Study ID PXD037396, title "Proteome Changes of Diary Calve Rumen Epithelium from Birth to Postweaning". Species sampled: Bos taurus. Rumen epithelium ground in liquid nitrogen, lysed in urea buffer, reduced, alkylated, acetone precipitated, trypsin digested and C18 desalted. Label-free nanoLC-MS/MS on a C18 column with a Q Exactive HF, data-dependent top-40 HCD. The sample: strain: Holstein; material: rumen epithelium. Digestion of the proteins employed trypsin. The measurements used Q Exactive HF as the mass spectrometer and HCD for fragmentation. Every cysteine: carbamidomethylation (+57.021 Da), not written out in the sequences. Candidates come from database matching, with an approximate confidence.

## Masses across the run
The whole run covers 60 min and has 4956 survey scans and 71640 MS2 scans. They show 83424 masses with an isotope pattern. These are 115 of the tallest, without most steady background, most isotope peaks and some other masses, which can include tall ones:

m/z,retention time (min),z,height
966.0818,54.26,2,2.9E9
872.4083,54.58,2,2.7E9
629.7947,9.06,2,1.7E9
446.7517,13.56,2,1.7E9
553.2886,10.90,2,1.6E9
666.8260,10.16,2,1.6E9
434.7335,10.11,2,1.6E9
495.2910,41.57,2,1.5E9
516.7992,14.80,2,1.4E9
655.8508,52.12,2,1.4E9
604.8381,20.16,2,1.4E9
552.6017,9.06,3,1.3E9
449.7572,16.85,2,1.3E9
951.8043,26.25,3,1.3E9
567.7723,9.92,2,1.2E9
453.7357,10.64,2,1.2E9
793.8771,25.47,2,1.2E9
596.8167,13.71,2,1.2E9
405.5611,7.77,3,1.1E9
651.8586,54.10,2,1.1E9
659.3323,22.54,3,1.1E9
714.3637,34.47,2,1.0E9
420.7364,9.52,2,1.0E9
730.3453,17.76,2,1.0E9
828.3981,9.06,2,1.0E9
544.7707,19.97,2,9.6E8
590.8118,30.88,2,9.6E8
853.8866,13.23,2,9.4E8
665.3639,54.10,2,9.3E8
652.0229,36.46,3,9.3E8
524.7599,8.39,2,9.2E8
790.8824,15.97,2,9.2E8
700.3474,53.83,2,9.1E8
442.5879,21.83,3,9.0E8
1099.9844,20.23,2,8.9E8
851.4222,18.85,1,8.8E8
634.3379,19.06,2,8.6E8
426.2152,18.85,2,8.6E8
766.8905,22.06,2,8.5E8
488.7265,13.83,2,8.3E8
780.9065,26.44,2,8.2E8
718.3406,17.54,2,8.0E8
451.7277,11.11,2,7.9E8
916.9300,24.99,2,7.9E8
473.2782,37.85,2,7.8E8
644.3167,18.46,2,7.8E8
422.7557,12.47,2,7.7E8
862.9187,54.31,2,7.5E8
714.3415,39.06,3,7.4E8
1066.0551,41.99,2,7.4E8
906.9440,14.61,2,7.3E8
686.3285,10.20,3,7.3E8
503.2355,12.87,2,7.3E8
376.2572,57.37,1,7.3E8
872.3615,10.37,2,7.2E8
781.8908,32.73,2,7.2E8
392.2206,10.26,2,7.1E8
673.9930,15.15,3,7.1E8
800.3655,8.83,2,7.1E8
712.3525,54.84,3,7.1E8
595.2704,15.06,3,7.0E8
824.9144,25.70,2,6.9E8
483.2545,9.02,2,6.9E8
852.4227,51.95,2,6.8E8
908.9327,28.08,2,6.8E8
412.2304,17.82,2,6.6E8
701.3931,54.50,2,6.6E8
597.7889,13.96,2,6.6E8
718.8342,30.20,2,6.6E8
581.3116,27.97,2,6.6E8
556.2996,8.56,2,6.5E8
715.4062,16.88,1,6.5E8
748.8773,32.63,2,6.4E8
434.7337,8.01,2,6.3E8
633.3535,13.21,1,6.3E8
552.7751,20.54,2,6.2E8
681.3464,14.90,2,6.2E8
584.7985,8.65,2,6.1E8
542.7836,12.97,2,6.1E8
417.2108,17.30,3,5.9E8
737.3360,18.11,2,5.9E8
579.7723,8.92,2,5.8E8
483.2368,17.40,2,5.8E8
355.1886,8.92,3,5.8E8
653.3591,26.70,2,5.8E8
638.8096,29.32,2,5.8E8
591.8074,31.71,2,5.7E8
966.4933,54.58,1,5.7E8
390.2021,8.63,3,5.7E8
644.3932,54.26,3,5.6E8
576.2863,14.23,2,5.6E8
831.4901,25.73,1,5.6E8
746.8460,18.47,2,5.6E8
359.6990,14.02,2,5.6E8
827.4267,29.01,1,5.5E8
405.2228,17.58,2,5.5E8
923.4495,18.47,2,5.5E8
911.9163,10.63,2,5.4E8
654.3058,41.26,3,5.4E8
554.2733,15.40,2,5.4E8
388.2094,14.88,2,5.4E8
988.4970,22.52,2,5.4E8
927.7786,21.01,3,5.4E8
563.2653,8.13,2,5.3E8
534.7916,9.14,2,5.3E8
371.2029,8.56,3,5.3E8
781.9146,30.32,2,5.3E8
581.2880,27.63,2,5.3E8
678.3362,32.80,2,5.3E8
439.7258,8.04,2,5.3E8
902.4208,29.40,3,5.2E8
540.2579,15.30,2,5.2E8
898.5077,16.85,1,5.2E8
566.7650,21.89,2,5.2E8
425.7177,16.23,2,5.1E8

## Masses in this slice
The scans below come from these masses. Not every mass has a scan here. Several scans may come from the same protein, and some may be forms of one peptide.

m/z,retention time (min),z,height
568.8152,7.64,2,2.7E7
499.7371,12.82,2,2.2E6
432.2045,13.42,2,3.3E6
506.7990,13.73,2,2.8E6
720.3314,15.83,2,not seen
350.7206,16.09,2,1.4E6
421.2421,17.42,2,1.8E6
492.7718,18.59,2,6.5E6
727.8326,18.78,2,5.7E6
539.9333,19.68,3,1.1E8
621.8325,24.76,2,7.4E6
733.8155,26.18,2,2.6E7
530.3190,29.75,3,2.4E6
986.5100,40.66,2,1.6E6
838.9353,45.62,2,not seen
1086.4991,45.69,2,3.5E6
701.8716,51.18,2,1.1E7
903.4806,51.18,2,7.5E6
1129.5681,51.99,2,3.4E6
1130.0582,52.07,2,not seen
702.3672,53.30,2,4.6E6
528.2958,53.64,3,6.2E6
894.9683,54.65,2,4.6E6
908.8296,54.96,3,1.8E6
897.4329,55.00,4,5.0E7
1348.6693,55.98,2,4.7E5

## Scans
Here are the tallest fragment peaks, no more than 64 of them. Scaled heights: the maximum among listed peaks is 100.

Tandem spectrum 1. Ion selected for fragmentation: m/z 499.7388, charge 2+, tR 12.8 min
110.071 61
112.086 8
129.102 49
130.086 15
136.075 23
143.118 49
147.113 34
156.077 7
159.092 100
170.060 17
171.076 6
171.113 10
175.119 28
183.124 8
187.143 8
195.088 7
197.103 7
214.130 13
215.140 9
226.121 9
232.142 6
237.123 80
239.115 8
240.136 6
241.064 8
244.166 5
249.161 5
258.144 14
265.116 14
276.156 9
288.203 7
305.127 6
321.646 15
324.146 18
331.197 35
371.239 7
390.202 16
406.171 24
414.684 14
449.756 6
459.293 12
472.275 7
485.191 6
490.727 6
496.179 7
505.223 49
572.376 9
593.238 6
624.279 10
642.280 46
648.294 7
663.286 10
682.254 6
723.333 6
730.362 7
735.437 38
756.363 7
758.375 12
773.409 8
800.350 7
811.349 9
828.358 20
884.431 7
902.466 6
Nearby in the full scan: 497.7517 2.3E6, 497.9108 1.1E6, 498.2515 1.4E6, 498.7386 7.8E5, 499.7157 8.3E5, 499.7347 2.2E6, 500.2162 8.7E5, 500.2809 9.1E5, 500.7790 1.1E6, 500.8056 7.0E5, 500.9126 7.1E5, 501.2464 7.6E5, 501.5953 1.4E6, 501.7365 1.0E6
Ions assigned: 147.113 y(1), 276.156 y(2), 390.202 y(3), 505.223 y(4), 642.280 y(5), 321.646 y(5)++, 828.358 y(6), 414.684 y(6)++, 171.113 b(2), 723.333 b(6), 129.102 y(1)-H2O, 130.086 y(1)-NH3, 258.144 y(2)-H2O, 624.279 y(5)-H2O, 811.349 y(6)-NH3, 406.171 y(6)-NH3++, 143.118 a(2), 490.727 p-H2O++, 324.146 internal WH, 496.179 internal HN(deam)NE, 110.071 Imm-H, 159.092 Imm-W
Peptide call: GIWHN(deam)NEK 95%; GIWHNN(deam)EK 5%
Positional isomers that this scan does not fully resolve.
Protein: Creatine kinase U-type, mitochondrial (CKMT1, Q9TTK8)

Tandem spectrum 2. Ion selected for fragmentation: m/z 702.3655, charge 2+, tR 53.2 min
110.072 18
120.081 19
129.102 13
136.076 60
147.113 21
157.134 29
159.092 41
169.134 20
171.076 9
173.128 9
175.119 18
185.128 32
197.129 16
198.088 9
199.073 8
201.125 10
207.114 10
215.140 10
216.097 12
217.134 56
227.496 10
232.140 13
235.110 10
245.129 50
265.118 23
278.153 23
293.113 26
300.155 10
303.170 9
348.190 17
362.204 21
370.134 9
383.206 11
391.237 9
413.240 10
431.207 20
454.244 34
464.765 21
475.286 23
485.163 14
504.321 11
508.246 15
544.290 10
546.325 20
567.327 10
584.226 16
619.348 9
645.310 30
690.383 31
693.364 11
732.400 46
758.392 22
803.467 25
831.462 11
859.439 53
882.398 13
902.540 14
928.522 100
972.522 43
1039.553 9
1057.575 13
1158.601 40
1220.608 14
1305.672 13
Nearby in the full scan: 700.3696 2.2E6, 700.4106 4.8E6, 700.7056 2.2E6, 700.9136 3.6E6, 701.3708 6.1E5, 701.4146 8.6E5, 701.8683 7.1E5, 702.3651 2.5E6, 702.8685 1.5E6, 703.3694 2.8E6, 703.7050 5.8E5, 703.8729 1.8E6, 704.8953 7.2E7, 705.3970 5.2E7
Ions assigned: 147.113 y(1), 278.153 y(2), 391.237 y(3), 504.321 y(4), 619.348 y(5), 690.383 y(6), 803.467 y(7), 902.540 y(8), 216.097 b(2), 129.102 y(1)-H2O, 198.088 b(2)-H2O, 199.073 b(2)-NH3, 370.134 b(4)-NH3, 485.163 b(5)-NH3, 584.226 b(6)-NH3, 882.398 b(9)-H2O, 245.129 a(3), 693.364 p-H2O++, 300.155 internal IAD, 413.240 internal IADI
Peptide call: QSGNN(deam)VIADIIMK 50%; QSGN(deam)NVIADIIMK 45%
Positional isomers that this scan does not fully resolve.
Protein: Transmembrane serine protease 11D (TMPRSS11D, F1N205)

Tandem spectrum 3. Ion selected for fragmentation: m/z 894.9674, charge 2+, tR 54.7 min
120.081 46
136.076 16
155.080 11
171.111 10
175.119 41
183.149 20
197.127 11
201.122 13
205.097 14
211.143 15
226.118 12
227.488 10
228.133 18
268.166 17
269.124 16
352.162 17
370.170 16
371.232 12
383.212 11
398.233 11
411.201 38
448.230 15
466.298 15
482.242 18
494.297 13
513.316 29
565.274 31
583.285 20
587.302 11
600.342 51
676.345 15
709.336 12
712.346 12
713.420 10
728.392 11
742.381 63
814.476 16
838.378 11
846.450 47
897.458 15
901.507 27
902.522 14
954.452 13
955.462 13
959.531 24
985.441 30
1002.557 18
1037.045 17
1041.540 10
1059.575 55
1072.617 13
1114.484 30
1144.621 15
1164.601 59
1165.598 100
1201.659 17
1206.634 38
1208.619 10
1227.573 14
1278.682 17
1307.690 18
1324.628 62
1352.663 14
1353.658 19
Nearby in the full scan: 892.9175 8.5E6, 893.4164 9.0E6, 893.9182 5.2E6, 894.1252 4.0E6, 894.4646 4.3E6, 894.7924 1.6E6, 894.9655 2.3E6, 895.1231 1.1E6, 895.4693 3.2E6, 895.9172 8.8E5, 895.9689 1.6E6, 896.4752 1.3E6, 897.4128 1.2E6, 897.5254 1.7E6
Ions assigned: 175.119 y(1), 513.316 y(4), 600.342 y(5), 713.420 y(6), 814.476 y(7), 901.507 y(8), 1002.557 y(9), 1059.575 y(10), 1206.634 y(11), 1307.690 y(12), 411.201 b(3), 482.242 b(4), 583.285 b(5), 565.274 b(5)-H2O, 712.346 b(6)-H2O, 383.212 a(3), 120.081 Imm-F
Peptide call: (pyro)-QWIATFGTSTISPQLR 99%
Protein: Transmembrane serine protease 11D (TMPRSS11D, F1N205)

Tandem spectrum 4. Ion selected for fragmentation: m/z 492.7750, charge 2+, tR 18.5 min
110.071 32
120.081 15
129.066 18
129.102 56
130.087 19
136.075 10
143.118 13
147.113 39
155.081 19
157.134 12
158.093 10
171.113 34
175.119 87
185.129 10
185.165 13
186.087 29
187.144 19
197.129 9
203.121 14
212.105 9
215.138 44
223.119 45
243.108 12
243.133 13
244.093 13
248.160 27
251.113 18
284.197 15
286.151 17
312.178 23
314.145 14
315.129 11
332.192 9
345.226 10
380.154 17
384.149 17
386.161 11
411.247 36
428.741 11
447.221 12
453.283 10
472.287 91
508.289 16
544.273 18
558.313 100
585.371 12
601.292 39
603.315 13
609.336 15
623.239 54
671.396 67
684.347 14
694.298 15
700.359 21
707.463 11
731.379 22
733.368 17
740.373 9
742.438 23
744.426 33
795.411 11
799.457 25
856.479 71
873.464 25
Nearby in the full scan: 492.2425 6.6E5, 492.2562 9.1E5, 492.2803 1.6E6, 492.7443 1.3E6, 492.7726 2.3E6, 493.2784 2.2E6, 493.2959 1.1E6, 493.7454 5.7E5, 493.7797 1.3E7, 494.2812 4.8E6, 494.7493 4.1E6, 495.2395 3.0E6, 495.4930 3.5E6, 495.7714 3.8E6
Ions assigned: 175.119 y(1), 312.178 y(2), 411.247 y(3), 558.313 y(4), 671.396 y(5), 742.438 y(6), 799.457 y(7), 856.479 y(8), 428.741 y(8)++, 129.066 b(2), 186.087 b(3), 243.108 b(4), 314.145 b(5), 158.093 a(3), 286.151 a(5), 110.071 Imm-H, 120.081 Imm-F
Peptide call: GAGGALFVHR 99%
Protein: NADH dehydrogenase [ubiquinone] flavoprotein 2, mitochondrial (NDUFV2, P04394)

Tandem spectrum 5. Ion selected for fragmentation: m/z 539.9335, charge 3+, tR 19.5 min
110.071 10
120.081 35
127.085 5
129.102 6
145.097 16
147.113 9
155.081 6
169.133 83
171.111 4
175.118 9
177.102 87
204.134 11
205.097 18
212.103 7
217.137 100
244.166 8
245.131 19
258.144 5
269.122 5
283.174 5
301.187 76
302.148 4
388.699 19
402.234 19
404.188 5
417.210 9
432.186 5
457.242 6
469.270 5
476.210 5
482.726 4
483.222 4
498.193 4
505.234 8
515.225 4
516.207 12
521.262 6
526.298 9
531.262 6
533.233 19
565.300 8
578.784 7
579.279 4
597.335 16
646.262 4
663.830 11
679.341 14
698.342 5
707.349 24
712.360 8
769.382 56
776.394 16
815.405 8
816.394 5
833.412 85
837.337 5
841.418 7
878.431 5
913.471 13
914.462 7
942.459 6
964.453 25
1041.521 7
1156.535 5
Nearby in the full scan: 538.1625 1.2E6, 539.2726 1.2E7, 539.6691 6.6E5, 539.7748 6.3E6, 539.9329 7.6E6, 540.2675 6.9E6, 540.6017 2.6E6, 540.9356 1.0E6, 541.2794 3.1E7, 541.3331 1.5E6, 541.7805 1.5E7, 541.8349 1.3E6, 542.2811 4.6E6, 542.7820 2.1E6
Ions assigned: no assignments
Peptide call: none found

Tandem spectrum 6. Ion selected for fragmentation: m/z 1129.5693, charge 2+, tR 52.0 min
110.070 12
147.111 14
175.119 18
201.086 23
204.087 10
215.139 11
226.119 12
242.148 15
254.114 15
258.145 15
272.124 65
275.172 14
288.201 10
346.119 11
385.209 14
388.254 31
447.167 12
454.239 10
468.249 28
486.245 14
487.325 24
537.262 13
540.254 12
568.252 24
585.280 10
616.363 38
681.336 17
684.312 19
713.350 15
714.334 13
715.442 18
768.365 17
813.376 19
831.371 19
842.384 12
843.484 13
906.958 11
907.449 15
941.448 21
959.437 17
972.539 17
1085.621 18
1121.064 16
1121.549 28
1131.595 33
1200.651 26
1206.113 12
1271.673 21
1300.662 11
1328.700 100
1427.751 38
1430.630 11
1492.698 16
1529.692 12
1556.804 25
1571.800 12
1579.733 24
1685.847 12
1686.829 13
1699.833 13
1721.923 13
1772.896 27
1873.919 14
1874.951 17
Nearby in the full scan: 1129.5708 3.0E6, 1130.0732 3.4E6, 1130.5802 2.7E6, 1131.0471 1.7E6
Ions assigned: 147.111 y(1), 275.172 y(2), 388.254 y(3), 487.325 y(4), 616.363 y(5), 715.442 y(6), 843.484 y(7), 972.539 y(8), 1085.621 y(9), 1200.651 y(10), 1271.673 y(11), 1328.700 y(12), 1427.751 y(13), 1556.804 y(14), 1685.847 y(15), 1772.896 y(16), 1873.919 y(17), 201.086 b(2), 272.124 b(3), 385.209 b(4), 831.371 b(8), 258.145 y(2)-NH3, 254.114 b(3)-H2O, 468.249 b(5)-H2O, 684.312 b(7)-H2O, 813.376 b(8)-H2O, 1121.064 p-NH3++, 215.139 internal LT, 242.148 internal LQ, 447.167 internal TSEE
Peptide call: EAALTSEEVGADLEQVEVLQK 99%
Protein: Spectrin alpha chain, non-erythrocytic 1 (SPTAN1, E1BFB0)

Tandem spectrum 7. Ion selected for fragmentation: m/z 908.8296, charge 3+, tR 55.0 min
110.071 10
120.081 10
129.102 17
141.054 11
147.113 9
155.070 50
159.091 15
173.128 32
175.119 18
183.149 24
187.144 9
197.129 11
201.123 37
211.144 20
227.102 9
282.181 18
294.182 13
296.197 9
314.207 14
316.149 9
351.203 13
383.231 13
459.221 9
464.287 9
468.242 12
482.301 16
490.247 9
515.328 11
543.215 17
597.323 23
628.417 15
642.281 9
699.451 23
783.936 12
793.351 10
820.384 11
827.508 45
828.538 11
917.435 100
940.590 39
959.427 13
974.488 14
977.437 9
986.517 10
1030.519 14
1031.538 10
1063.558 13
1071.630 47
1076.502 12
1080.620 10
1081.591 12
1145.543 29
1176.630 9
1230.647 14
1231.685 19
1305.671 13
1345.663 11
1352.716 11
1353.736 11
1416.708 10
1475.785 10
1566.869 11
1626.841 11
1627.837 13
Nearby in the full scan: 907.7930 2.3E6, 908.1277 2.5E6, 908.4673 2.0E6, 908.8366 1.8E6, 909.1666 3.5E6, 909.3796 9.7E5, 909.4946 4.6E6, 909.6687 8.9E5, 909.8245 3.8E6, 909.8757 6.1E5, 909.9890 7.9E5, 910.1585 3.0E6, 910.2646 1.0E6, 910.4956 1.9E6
Ions assigned: 147.113 y(1), 490.247 y(4), 820.384 y(7), 917.435 y(8), 459.221 y(8)++, 1030.519 y(9), 1145.543 y(10), 1345.663 y(12), 1416.708 y(13), 1626.841 y(15), 201.123 b(2), 314.207 b(3), 129.102 y(1)-H2O, 296.197 b(3)-H2O, 383.231 b(4)-H2O, 482.301 b(5)-H2O, 1080.620 b(11)-H2O, 173.128 a(2), 282.181 internal PIA, 316.149 internal SID, 543.215 internal PSGWD, 597.323 internal PIASID, 159.091 Imm-W, 1627.837 y(15) 13C
Peptide call: SILSVLN(deam)GLTVPIASIDIPSGWDVEK 80%
Protein: NAD(P)H-hydrate epimerase (NAXE, Q6QRN6), if the peptide is right

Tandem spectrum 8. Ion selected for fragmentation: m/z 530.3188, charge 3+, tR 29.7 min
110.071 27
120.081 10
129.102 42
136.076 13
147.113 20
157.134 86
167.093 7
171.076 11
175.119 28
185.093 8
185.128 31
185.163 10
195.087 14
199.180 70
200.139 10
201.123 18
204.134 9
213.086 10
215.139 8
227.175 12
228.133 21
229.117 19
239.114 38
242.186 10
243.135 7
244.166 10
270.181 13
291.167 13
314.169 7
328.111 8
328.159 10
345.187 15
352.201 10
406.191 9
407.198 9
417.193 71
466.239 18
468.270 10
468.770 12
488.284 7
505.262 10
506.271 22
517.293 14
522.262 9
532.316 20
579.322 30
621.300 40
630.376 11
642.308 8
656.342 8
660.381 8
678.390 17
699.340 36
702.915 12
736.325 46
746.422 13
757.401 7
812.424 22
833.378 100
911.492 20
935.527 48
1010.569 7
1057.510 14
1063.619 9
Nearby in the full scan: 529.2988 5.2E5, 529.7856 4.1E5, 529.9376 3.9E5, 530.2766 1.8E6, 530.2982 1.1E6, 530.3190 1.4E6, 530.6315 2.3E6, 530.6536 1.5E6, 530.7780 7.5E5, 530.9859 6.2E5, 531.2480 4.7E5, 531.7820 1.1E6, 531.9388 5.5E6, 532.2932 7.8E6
Ions assigned: 147.113 y(1), 517.293 y(4), 630.376 y(5), 935.527 y(8), 468.270 y(8)++, 1063.619 y(9), 532.316 y(9)++, 702.915 y(12)++, 185.128 b(2), 314.169 b(3), 129.102 y(1)-H2O, 157.134 a(2), 660.381 internal PAHILQ, 110.071 Imm-H, 468.770 y(8)++ 13C
Peptide call: ALEVIKPAHILQEK 99%
Protein: Eukaryotic translation initiation factor 3 subunit A (EIF3A, E1B7R4)

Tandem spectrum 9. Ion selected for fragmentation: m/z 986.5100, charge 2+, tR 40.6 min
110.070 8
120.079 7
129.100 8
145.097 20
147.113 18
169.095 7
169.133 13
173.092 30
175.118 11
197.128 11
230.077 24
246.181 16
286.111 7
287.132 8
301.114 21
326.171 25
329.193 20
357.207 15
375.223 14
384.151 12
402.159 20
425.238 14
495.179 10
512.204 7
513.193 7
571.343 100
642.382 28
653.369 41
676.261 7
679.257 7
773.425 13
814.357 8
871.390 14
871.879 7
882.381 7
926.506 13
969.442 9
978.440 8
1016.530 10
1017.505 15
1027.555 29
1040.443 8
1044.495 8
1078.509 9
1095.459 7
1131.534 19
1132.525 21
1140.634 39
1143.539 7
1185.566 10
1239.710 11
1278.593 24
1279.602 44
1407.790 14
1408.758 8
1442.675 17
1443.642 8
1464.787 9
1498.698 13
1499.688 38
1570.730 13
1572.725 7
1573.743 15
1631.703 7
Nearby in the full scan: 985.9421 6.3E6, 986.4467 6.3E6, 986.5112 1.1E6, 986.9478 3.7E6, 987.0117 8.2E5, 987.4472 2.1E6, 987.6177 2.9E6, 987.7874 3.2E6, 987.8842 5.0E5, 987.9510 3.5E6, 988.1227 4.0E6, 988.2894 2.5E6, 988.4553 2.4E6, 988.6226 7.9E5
Ions assigned: 175.118 y(1), 329.193 y(3), 653.369 y(6), 926.506 y(9), 1027.555 y(10), 1140.634 y(11), 1239.710 y(12), 1407.790 y(14), 120.079 Imm-F
Peptide call: FDTGSGPAVLTSSVPVQPGR 90%
Protein: Agrin (AGRN, A0A3Q1LTY7)
Probably co-isolated: TANDAGYFDNEMAPVEVK [z=2] - 147.113 y(1), 173.092 b(2), 246.181 y(2), 287.132 b(3), 375.223 y(3), 402.159 b(4), 571.343 y(5), 642.382 y(6), 773.425 y(7), 1131.534 y(10), 1278.593 y(11)

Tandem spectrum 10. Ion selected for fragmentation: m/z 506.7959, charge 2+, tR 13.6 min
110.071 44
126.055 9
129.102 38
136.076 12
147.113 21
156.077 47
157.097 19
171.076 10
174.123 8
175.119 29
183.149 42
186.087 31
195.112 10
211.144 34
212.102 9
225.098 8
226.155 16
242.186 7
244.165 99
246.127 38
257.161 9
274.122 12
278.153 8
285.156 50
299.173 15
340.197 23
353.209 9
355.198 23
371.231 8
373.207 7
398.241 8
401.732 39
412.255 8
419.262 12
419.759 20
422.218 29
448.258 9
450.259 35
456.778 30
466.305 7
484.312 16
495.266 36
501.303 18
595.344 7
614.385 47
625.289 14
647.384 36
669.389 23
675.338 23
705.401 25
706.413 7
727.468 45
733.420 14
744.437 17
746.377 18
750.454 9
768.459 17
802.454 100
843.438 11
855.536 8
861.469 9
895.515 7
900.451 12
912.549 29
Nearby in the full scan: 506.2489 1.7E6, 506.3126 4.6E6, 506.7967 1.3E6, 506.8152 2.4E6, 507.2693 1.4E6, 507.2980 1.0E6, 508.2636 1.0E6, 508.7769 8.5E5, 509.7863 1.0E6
Ions assigned: 156.077 y(1), 495.266 y(4), 705.401 y(6), 353.209 y(6)++, 802.454 y(7), 401.732 y(7)++, 450.259 y(8)++, 211.144 b(2), 183.149 a(2), 340.197 internal PNK, 647.384 internal PPLPNK, 110.071 Imm-H
Peptide call: IPPPLPNKH 90%
Protein: Creatine kinase U-type, mitochondrial (CKMT1, Q9TTK8)

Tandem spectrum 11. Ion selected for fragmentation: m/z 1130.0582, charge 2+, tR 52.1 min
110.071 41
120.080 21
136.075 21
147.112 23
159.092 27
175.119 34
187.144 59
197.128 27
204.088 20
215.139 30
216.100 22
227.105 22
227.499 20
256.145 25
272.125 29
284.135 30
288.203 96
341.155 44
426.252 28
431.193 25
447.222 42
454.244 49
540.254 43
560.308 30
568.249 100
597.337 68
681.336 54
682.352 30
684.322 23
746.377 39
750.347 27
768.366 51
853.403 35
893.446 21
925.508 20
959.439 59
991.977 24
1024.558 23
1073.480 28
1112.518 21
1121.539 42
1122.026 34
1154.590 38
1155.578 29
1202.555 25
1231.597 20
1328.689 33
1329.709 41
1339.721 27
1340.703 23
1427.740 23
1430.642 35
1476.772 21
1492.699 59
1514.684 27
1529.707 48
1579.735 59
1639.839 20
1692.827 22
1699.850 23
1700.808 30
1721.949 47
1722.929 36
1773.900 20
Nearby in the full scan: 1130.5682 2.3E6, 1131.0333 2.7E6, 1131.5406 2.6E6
Ions assigned: 175.119 y(1), 682.352 y(5), 1700.808 y(16), 1121.539 p-NH3++, 120.080 Imm-F, 136.075 Imm-Y, 159.092 Imm-W
Peptide call: LQWMGGGTFTGEALQYTRSR 15%; EAALTSEEVGADLEQVEVLQ(deam)K 10%; EAALTSEEVGADLEQ(deam)VEVLQK 5%

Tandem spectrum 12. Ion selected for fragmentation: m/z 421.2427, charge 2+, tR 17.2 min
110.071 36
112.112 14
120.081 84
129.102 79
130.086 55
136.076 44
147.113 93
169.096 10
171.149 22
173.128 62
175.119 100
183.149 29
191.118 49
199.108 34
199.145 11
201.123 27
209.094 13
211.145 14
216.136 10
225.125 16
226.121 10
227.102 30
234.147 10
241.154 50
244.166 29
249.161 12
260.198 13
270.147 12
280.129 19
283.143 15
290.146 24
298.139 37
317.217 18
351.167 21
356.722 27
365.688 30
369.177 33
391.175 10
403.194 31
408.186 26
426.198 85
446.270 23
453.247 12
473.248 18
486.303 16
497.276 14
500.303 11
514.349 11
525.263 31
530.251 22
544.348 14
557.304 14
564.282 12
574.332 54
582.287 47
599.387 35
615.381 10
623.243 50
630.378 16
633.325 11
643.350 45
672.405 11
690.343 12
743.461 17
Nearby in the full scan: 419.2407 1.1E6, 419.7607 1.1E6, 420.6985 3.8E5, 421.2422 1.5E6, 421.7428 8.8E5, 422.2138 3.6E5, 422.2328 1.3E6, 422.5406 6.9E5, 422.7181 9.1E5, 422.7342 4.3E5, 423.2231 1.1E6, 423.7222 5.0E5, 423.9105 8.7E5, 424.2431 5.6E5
Ions assigned: 147.113 y(1), 260.198 y(2), 317.217 y(3), 525.263 b(4), 582.287 b(5), 129.102 y(1)-H2O, 130.086 y(1)-NH3, 201.123 y(4)-NH3++, 564.282 b(5)-H2O, 249.161 a(2), 497.276 a(4), 120.081 Imm-F, 136.076 Imm-Y
Peptide call: YLFTGLK 60%
Protein: Ubiquitin carboxyl-terminal hydrolase 14 (USP14, Q0IIF7), if the peptide is right

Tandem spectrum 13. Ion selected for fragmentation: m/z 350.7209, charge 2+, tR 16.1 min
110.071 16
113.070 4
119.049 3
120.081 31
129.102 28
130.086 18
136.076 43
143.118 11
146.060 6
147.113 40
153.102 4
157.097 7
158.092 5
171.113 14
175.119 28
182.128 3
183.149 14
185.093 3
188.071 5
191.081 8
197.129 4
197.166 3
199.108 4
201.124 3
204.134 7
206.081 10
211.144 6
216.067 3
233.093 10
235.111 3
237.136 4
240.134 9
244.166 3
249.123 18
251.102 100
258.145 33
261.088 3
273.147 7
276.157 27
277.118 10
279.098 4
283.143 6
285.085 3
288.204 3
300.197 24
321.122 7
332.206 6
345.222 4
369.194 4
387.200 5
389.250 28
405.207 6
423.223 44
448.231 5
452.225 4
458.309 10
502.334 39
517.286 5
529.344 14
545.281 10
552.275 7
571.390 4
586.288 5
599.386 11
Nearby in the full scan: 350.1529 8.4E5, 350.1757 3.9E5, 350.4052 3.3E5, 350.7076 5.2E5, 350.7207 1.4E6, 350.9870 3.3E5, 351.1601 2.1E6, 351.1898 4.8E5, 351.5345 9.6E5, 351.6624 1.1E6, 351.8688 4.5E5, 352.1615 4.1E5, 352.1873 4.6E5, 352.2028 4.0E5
Ions assigned: 147.113 y(1), 204.134 y(2), 502.334 y(5), 599.386 y(6), 300.197 y(6)++, 199.108 b(2), 129.102 y(1)-H2O, 130.086 y(1)-NH3, 171.113 a(2)
Peptide call: TPKGLGK 80%
Protein: Leucine rich repeat containing 71 (LRRC71, A0AAA9SFY2), if the peptide is right

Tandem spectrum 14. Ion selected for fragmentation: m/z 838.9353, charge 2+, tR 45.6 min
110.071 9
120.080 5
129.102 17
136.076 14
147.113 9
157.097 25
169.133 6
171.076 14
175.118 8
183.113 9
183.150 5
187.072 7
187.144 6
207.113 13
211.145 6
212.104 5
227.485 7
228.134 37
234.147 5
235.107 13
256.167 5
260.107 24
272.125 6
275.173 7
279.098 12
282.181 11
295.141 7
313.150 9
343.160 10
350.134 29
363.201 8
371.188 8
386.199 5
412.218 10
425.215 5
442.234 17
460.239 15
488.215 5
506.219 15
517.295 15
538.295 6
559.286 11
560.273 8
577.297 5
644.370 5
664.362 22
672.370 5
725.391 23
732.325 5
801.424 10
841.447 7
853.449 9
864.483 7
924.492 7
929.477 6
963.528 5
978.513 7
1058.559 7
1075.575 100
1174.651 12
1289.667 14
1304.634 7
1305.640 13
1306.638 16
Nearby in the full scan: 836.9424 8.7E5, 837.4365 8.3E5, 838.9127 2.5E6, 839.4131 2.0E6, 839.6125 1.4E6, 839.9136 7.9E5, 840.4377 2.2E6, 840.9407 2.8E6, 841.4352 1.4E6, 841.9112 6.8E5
Ions assigned: no assignments
Peptide call: no peptide assigned

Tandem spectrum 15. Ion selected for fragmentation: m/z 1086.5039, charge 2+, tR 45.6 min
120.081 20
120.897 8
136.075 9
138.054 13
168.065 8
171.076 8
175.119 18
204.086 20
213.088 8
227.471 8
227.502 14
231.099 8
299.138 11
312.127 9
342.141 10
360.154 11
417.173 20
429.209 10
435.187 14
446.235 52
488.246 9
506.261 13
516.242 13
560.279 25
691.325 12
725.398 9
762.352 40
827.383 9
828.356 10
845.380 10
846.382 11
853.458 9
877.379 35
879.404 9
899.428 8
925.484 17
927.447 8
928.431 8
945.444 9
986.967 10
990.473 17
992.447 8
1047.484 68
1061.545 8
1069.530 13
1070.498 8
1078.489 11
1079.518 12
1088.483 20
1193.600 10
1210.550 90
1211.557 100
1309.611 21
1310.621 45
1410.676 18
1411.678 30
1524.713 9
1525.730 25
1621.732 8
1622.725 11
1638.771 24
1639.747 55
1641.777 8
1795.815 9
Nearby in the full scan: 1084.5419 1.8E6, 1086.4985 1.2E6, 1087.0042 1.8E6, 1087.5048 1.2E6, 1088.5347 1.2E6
Ions assigned: 175.119 y(1), 446.235 y(4), 560.279 y(5), 691.325 y(6), 877.379 y(8), 990.473 y(9), 1047.484 y(10), 1210.550 y(11), 1309.611 y(12), 1524.713 y(14), 1638.771 y(15), 231.099 b(2), 435.187 b(4), 762.352 b(7), 1410.676 b(13), 429.209 y(4)-NH3, 1621.732 y(15)-NH3, 213.088 b(2)-H2O, 360.154 b(3)-H2O, 417.173 b(4)-H2O, 516.242 b(5)-H2O, 845.380 b(8)-H2O, 945.444 b(9)-NH3, 299.138 internal NPS, 120.081 Imm-F, 136.075 Imm-Y, 1211.557 y(11) 13C, 1411.678 b(13) 13C, 1622.725 y(15)-NH3 13C
Peptide call: ETFGVNNTVYGIDAMNPSSR 99%
Protein: Eukaryotic translation initiation factor 3 subunit J (EIF3J, Q0VCU8)

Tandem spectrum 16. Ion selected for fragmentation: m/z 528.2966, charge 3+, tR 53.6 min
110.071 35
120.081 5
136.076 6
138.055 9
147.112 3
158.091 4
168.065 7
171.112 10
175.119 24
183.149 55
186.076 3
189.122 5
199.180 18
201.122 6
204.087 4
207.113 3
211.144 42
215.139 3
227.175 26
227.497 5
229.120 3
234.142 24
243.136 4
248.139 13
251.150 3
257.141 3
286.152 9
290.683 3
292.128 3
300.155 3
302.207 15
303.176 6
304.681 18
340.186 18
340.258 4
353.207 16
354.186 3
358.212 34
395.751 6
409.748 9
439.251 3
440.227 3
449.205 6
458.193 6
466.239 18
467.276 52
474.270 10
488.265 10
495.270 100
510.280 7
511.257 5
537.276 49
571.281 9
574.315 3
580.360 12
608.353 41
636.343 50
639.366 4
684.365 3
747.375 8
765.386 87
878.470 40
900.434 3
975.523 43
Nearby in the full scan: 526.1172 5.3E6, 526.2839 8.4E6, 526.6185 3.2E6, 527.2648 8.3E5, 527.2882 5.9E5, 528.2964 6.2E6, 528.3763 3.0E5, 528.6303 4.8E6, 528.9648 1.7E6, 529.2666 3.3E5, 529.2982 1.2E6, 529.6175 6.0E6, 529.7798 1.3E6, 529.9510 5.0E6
Ions assigned: no assignments
Peptide call: no confident match

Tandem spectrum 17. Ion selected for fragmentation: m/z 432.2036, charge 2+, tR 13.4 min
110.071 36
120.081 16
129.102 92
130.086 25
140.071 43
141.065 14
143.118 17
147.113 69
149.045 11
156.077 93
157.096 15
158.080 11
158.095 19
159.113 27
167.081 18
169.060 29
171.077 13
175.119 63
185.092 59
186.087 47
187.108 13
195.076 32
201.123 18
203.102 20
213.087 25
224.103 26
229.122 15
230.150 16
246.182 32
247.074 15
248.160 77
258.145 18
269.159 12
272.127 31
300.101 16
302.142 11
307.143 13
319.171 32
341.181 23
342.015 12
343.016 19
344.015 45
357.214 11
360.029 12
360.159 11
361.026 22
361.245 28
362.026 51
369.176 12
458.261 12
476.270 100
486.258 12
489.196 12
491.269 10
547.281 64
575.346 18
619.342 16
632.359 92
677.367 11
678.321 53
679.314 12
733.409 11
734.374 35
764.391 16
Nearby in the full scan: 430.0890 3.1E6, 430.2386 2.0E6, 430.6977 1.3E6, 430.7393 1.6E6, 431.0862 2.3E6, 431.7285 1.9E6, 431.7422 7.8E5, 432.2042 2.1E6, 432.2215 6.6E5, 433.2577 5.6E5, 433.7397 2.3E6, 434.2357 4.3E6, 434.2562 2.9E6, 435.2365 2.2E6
Ions assigned: 175.119 y(1), 319.171 y(3), 547.281 y(5), 678.321 y(6), 186.087 b(2), 302.142 y(3)-NH3, 169.060 b(2)-NH3, 300.101 b(3)-NH3, 158.095 a(2)
Peptide call: ANMDLSGR 95%
Protein: Coagulation factor XIII A chain (F13A1, F1MW44)

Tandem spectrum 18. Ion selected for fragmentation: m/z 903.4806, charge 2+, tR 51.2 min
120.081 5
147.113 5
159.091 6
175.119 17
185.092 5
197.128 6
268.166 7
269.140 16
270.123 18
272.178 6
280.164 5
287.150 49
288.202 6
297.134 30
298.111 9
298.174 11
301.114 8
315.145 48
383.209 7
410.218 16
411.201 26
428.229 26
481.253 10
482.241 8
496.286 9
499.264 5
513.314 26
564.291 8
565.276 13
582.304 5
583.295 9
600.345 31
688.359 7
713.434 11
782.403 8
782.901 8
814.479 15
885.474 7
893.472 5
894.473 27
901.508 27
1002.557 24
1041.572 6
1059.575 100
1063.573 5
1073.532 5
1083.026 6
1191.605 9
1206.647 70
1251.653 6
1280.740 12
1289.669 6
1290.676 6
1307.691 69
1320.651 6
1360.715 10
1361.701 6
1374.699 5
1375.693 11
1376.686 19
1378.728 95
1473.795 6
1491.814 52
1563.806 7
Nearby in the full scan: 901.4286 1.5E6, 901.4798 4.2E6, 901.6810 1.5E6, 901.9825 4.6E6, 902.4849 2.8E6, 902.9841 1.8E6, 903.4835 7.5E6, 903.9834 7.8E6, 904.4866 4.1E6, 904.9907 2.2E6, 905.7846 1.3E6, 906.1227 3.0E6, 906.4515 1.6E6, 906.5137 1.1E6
Against scan 3, this peptide measures about 17.03 Da heavier. The peaks in common include scan 3's y(5), y(6), y(7), y(8), y(9), y(10), y(11) and y(12). Shifted by that mass: that scan's b(3) to 428.229, b(4) to 499.264.
Ions assigned: 175.119 y(1), 288.202 y(2), 513.314 y(4), 600.345 y(5), 713.434 y(6), 814.479 y(7), 901.508 y(8), 1002.557 y(9), 1059.575 y(10), 1206.647 y(11), 1307.691 y(12), 1378.728 y(13), 1491.814 y(14), 315.145 b(2), 428.229 b(3), 499.264 b(4), 496.286 y(4)-NH3, 1041.572 y(10)-H2O, 1290.676 y(12)-NH3, 1360.715 y(13)-H2O, 1361.701 y(13)-NH3, 1473.795 y(14)-H2O, 297.134 b(2)-H2O, 410.218 b(3)-H2O, 411.201 b(3)-NH3, 481.253 b(4)-H2O, 482.241 b(4)-NH3, 582.304 b(5)-H2O, 287.150 a(2), 894.473 p-H2O++, 185.092 internal SP, 280.164 internal ISP-H2O, 298.174 internal ISP, 120.081 Imm-F, 159.091 Imm-W
Peptide call: QWIATFGTSTISPQLR 99%
Protein: Transmembrane serine protease 11D (TMPRSS11D, F1N205)

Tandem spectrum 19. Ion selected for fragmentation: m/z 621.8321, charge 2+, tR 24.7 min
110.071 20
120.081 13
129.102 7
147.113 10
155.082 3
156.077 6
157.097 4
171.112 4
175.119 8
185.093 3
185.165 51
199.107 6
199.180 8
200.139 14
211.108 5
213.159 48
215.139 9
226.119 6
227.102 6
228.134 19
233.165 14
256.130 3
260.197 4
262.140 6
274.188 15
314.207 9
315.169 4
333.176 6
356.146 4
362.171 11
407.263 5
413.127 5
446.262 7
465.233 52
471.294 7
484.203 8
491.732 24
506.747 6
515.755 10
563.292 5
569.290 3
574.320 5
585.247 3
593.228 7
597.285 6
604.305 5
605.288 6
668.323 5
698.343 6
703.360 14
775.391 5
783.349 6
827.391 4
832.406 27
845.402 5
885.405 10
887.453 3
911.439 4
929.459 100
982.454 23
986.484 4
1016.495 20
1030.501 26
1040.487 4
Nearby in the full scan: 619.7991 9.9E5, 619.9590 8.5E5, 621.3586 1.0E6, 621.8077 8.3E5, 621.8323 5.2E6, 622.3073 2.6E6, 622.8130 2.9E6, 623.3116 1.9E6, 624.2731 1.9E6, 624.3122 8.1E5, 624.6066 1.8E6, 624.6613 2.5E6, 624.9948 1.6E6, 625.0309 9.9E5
Ions assigned: 147.113 y(1), 262.140 y(2), 333.176 y(3), 446.262 y(4), 574.320 y(5), 703.360 y(6), 832.406 y(7), 929.459 y(8), 465.233 y(8)++, 1030.501 y(9), 515.755 y(9)++, 213.159 b(2), 314.207 b(3), 129.102 y(1)-H2O, 315.169 y(3)-H2O, 911.439 y(8)-H2O, 506.747 y(9)-H2O++, 563.292 y(10)-H2O++, 185.165 a(2), 171.112 internal TP-CO, 199.107 internal TP, 215.139 internal LT, 227.102 internal PE, 356.146 internal PEE, 484.203 internal PEEQ, 597.285 internal PEEQL, 668.323 internal PEEQLA
Peptide call: VLTPEEQLADK 99%
Protein: Eukaryotic translation initiation factor 3 subunit J (EIF3J, Q0VCU8)

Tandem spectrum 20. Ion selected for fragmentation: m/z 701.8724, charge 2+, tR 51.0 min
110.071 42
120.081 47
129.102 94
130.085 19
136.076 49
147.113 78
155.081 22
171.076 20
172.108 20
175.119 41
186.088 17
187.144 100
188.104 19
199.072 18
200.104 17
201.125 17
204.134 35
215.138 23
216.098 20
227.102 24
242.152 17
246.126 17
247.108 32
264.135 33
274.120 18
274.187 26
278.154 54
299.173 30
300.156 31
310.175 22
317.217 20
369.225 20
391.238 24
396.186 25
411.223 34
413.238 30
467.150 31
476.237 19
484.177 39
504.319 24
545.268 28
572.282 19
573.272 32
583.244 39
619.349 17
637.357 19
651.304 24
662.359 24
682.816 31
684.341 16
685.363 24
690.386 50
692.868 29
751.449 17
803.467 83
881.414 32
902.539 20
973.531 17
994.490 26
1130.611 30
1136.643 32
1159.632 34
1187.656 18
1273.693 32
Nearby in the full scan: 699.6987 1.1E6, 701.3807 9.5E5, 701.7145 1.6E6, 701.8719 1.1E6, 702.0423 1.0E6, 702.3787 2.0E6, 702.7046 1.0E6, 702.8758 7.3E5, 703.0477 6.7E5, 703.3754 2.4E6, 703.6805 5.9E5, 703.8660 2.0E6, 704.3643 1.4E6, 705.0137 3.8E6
Ions assigned: 147.113 y(1), 278.154 y(2), 391.238 y(3), 504.319 y(4), 619.349 y(5), 690.386 y(6), 803.467 y(7), 902.539 y(8), 1187.656 y(11), 216.098 b(2), 129.102 y(1)-H2O, 130.085 y(1)-NH3, 199.072 b(2)-NH3, 484.177 b(5)-NH3, 583.244 b(6)-NH3, 881.414 b(9)-H2O, 994.490 b(10)-H2O, 188.104 a(2), 692.868 p-H2O++, 300.156 internal IAD, 413.238 internal IADI
Peptide call: QSGNNVIADIIMK 99%
Protein: Transmembrane serine protease 11D (TMPRSS11D, F1N205)

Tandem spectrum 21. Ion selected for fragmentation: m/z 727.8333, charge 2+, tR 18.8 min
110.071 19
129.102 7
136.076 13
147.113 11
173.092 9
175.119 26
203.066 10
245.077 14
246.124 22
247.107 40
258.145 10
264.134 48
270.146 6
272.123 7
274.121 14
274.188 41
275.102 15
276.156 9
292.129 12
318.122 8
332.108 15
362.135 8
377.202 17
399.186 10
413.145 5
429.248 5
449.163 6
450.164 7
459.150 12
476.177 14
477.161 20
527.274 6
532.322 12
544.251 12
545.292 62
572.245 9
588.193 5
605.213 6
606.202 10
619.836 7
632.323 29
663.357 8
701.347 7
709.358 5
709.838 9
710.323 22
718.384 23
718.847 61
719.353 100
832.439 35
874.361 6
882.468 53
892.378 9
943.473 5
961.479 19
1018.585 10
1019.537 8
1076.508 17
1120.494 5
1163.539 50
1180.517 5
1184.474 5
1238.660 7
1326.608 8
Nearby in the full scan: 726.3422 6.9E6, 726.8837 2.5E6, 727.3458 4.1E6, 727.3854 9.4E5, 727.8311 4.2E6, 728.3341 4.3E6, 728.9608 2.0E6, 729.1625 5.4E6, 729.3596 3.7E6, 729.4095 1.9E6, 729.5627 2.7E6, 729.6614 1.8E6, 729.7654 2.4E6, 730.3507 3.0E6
Ions assigned: 147.113 y(1), 276.156 y(2), 377.202 y(3), 545.292 y(5), 632.323 y(6), 719.353 y(7), 832.439 y(8), 961.479 y(9), 1076.508 y(10), 1163.539 y(11), 1326.608 y(12), 292.129 b(2), 129.102 y(1)-H2O, 258.145 y(2)-H2O, 527.274 y(5)-H2O, 701.347 y(7)-H2O, 943.473 y(9)-H2O, 274.121 b(2)-H2O, 275.102 b(2)-NH3, 362.135 b(3)-NH3, 476.177 b(4)-H2O, 477.161 b(4)-NH3, 605.213 b(5)-H2O, 606.202 b(5)-NH3, 264.134 a(2), 173.092 internal AT, 203.066 internal SD, 245.077 internal DE, 270.146 internal PAT, 272.123 internal SSP, 332.108 internal SDE, 399.186 internal PATE, 136.076 Imm-Y
Peptide call: QYSDELSSPATEK 99%
Protein: Transmembrane serine protease 11D (TMPRSS11D, F1N205)

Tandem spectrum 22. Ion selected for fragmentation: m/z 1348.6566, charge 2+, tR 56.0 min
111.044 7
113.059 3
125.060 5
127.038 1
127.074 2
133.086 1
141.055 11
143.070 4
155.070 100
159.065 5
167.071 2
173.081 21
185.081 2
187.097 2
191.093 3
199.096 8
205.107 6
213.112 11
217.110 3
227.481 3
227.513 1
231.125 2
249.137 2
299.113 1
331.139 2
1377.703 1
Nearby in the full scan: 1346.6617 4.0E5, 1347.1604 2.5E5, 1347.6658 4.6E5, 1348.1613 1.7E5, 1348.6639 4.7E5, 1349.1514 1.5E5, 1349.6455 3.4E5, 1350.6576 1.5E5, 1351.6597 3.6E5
Ions assigned: no assignments
Peptide call: not identified

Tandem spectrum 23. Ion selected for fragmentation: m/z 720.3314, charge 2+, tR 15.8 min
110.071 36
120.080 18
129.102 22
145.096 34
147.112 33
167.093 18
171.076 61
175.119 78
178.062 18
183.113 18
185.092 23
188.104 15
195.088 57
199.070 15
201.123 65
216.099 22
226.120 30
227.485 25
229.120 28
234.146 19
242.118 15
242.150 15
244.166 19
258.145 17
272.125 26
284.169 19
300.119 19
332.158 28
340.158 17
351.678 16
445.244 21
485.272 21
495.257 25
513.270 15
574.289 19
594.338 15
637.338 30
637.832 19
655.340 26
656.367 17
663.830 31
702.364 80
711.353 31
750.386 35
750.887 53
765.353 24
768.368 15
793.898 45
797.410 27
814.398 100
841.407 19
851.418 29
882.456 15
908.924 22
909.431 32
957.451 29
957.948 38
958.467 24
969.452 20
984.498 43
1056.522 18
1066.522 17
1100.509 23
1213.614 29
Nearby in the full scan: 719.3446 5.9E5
Ions assigned: 147.112 y(1), 284.169 y(2), 797.410 y(7), 969.452 y(9), 1100.509 y(10), 340.158 b(3), 129.102 y(1)-H2O, 495.257 y(4)-NH3, 110.071 Imm-H
Peptide call: NPQMGDPTSLDHK 90%
Protein: Formin binding protein 1 (FNBP1, G5E6K6)

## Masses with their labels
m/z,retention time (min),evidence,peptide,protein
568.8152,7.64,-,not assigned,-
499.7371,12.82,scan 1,GIWHN(deam)NEK (site uncertain),CKMT1
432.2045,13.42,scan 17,ANMDLSGR,F13A1
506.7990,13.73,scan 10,IPPPLPNKH,CKMT1
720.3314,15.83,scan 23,NPQMGDPTSLDHK,FNBP1
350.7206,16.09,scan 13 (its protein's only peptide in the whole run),TPKGLGK (uncertain),"LRRC71, if the peptide is right (rests on one peptide)"
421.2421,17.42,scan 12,YLFTGLK (uncertain),"USP14, if the peptide is right"
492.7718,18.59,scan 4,GAGGALFVHR,NDUFV2
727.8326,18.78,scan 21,QYSDELSSPATEK,TMPRSS11D
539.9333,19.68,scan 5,not assigned,-
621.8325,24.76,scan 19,VLTPEEQLADK,EIF3J
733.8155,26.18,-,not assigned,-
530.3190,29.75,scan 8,ALEVIKPAHILQEK,EIF3A
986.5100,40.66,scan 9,FDTGSGPAVLTSSVPVQPGR,AGRN
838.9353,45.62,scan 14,not assigned,-
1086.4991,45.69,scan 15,ETFGVNNTVYGIDAMNPSSR,EIF3J
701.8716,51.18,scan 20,QSGNNVIADIIMK,TMPRSS11D
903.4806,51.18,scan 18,QWIATFGTSTISPQLR,TMPRSS11D
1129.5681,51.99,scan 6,EAALTSEEVGADLEQVEVLQK,SPTAN1
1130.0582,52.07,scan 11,LQWMGGGTFTGEALQYTRSR (only a guess),-
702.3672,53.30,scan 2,QSGNN(deam)VIADIIMK (site uncertain),TMPRSS11D
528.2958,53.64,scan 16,not assigned,-
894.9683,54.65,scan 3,(pyro)-QWIATFGTSTISPQLR,TMPRSS11D
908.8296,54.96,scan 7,SILSVLN(deam)GLTVPIASIDIPSGWDVEK (uncertain),"NAXE, if the peptide is right"
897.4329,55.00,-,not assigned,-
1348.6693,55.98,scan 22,not assigned,-

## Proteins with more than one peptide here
- Scans 1 and 10: 2 peptides of Creatine kinase U-type, mitochondrial (CKMT1, Q9TTK8). These scans cover residues 249-256 and 408-416 of its 416 residues.
- Scans 2, 3, 18, 20 and 21: 3 peptides of Transmembrane serine protease 11D (TMPRSS11D, F1N205). These scans cover residues 60-72, 107-119 and 236-251 of its 443 residues.
- Scans 15 and 19: 2 peptides of Eukaryotic translation initiation factor 3 subunit J (EIF3J, Q0VCU8). These scans cover residues 105-115 and 132-151 of its 256 residues.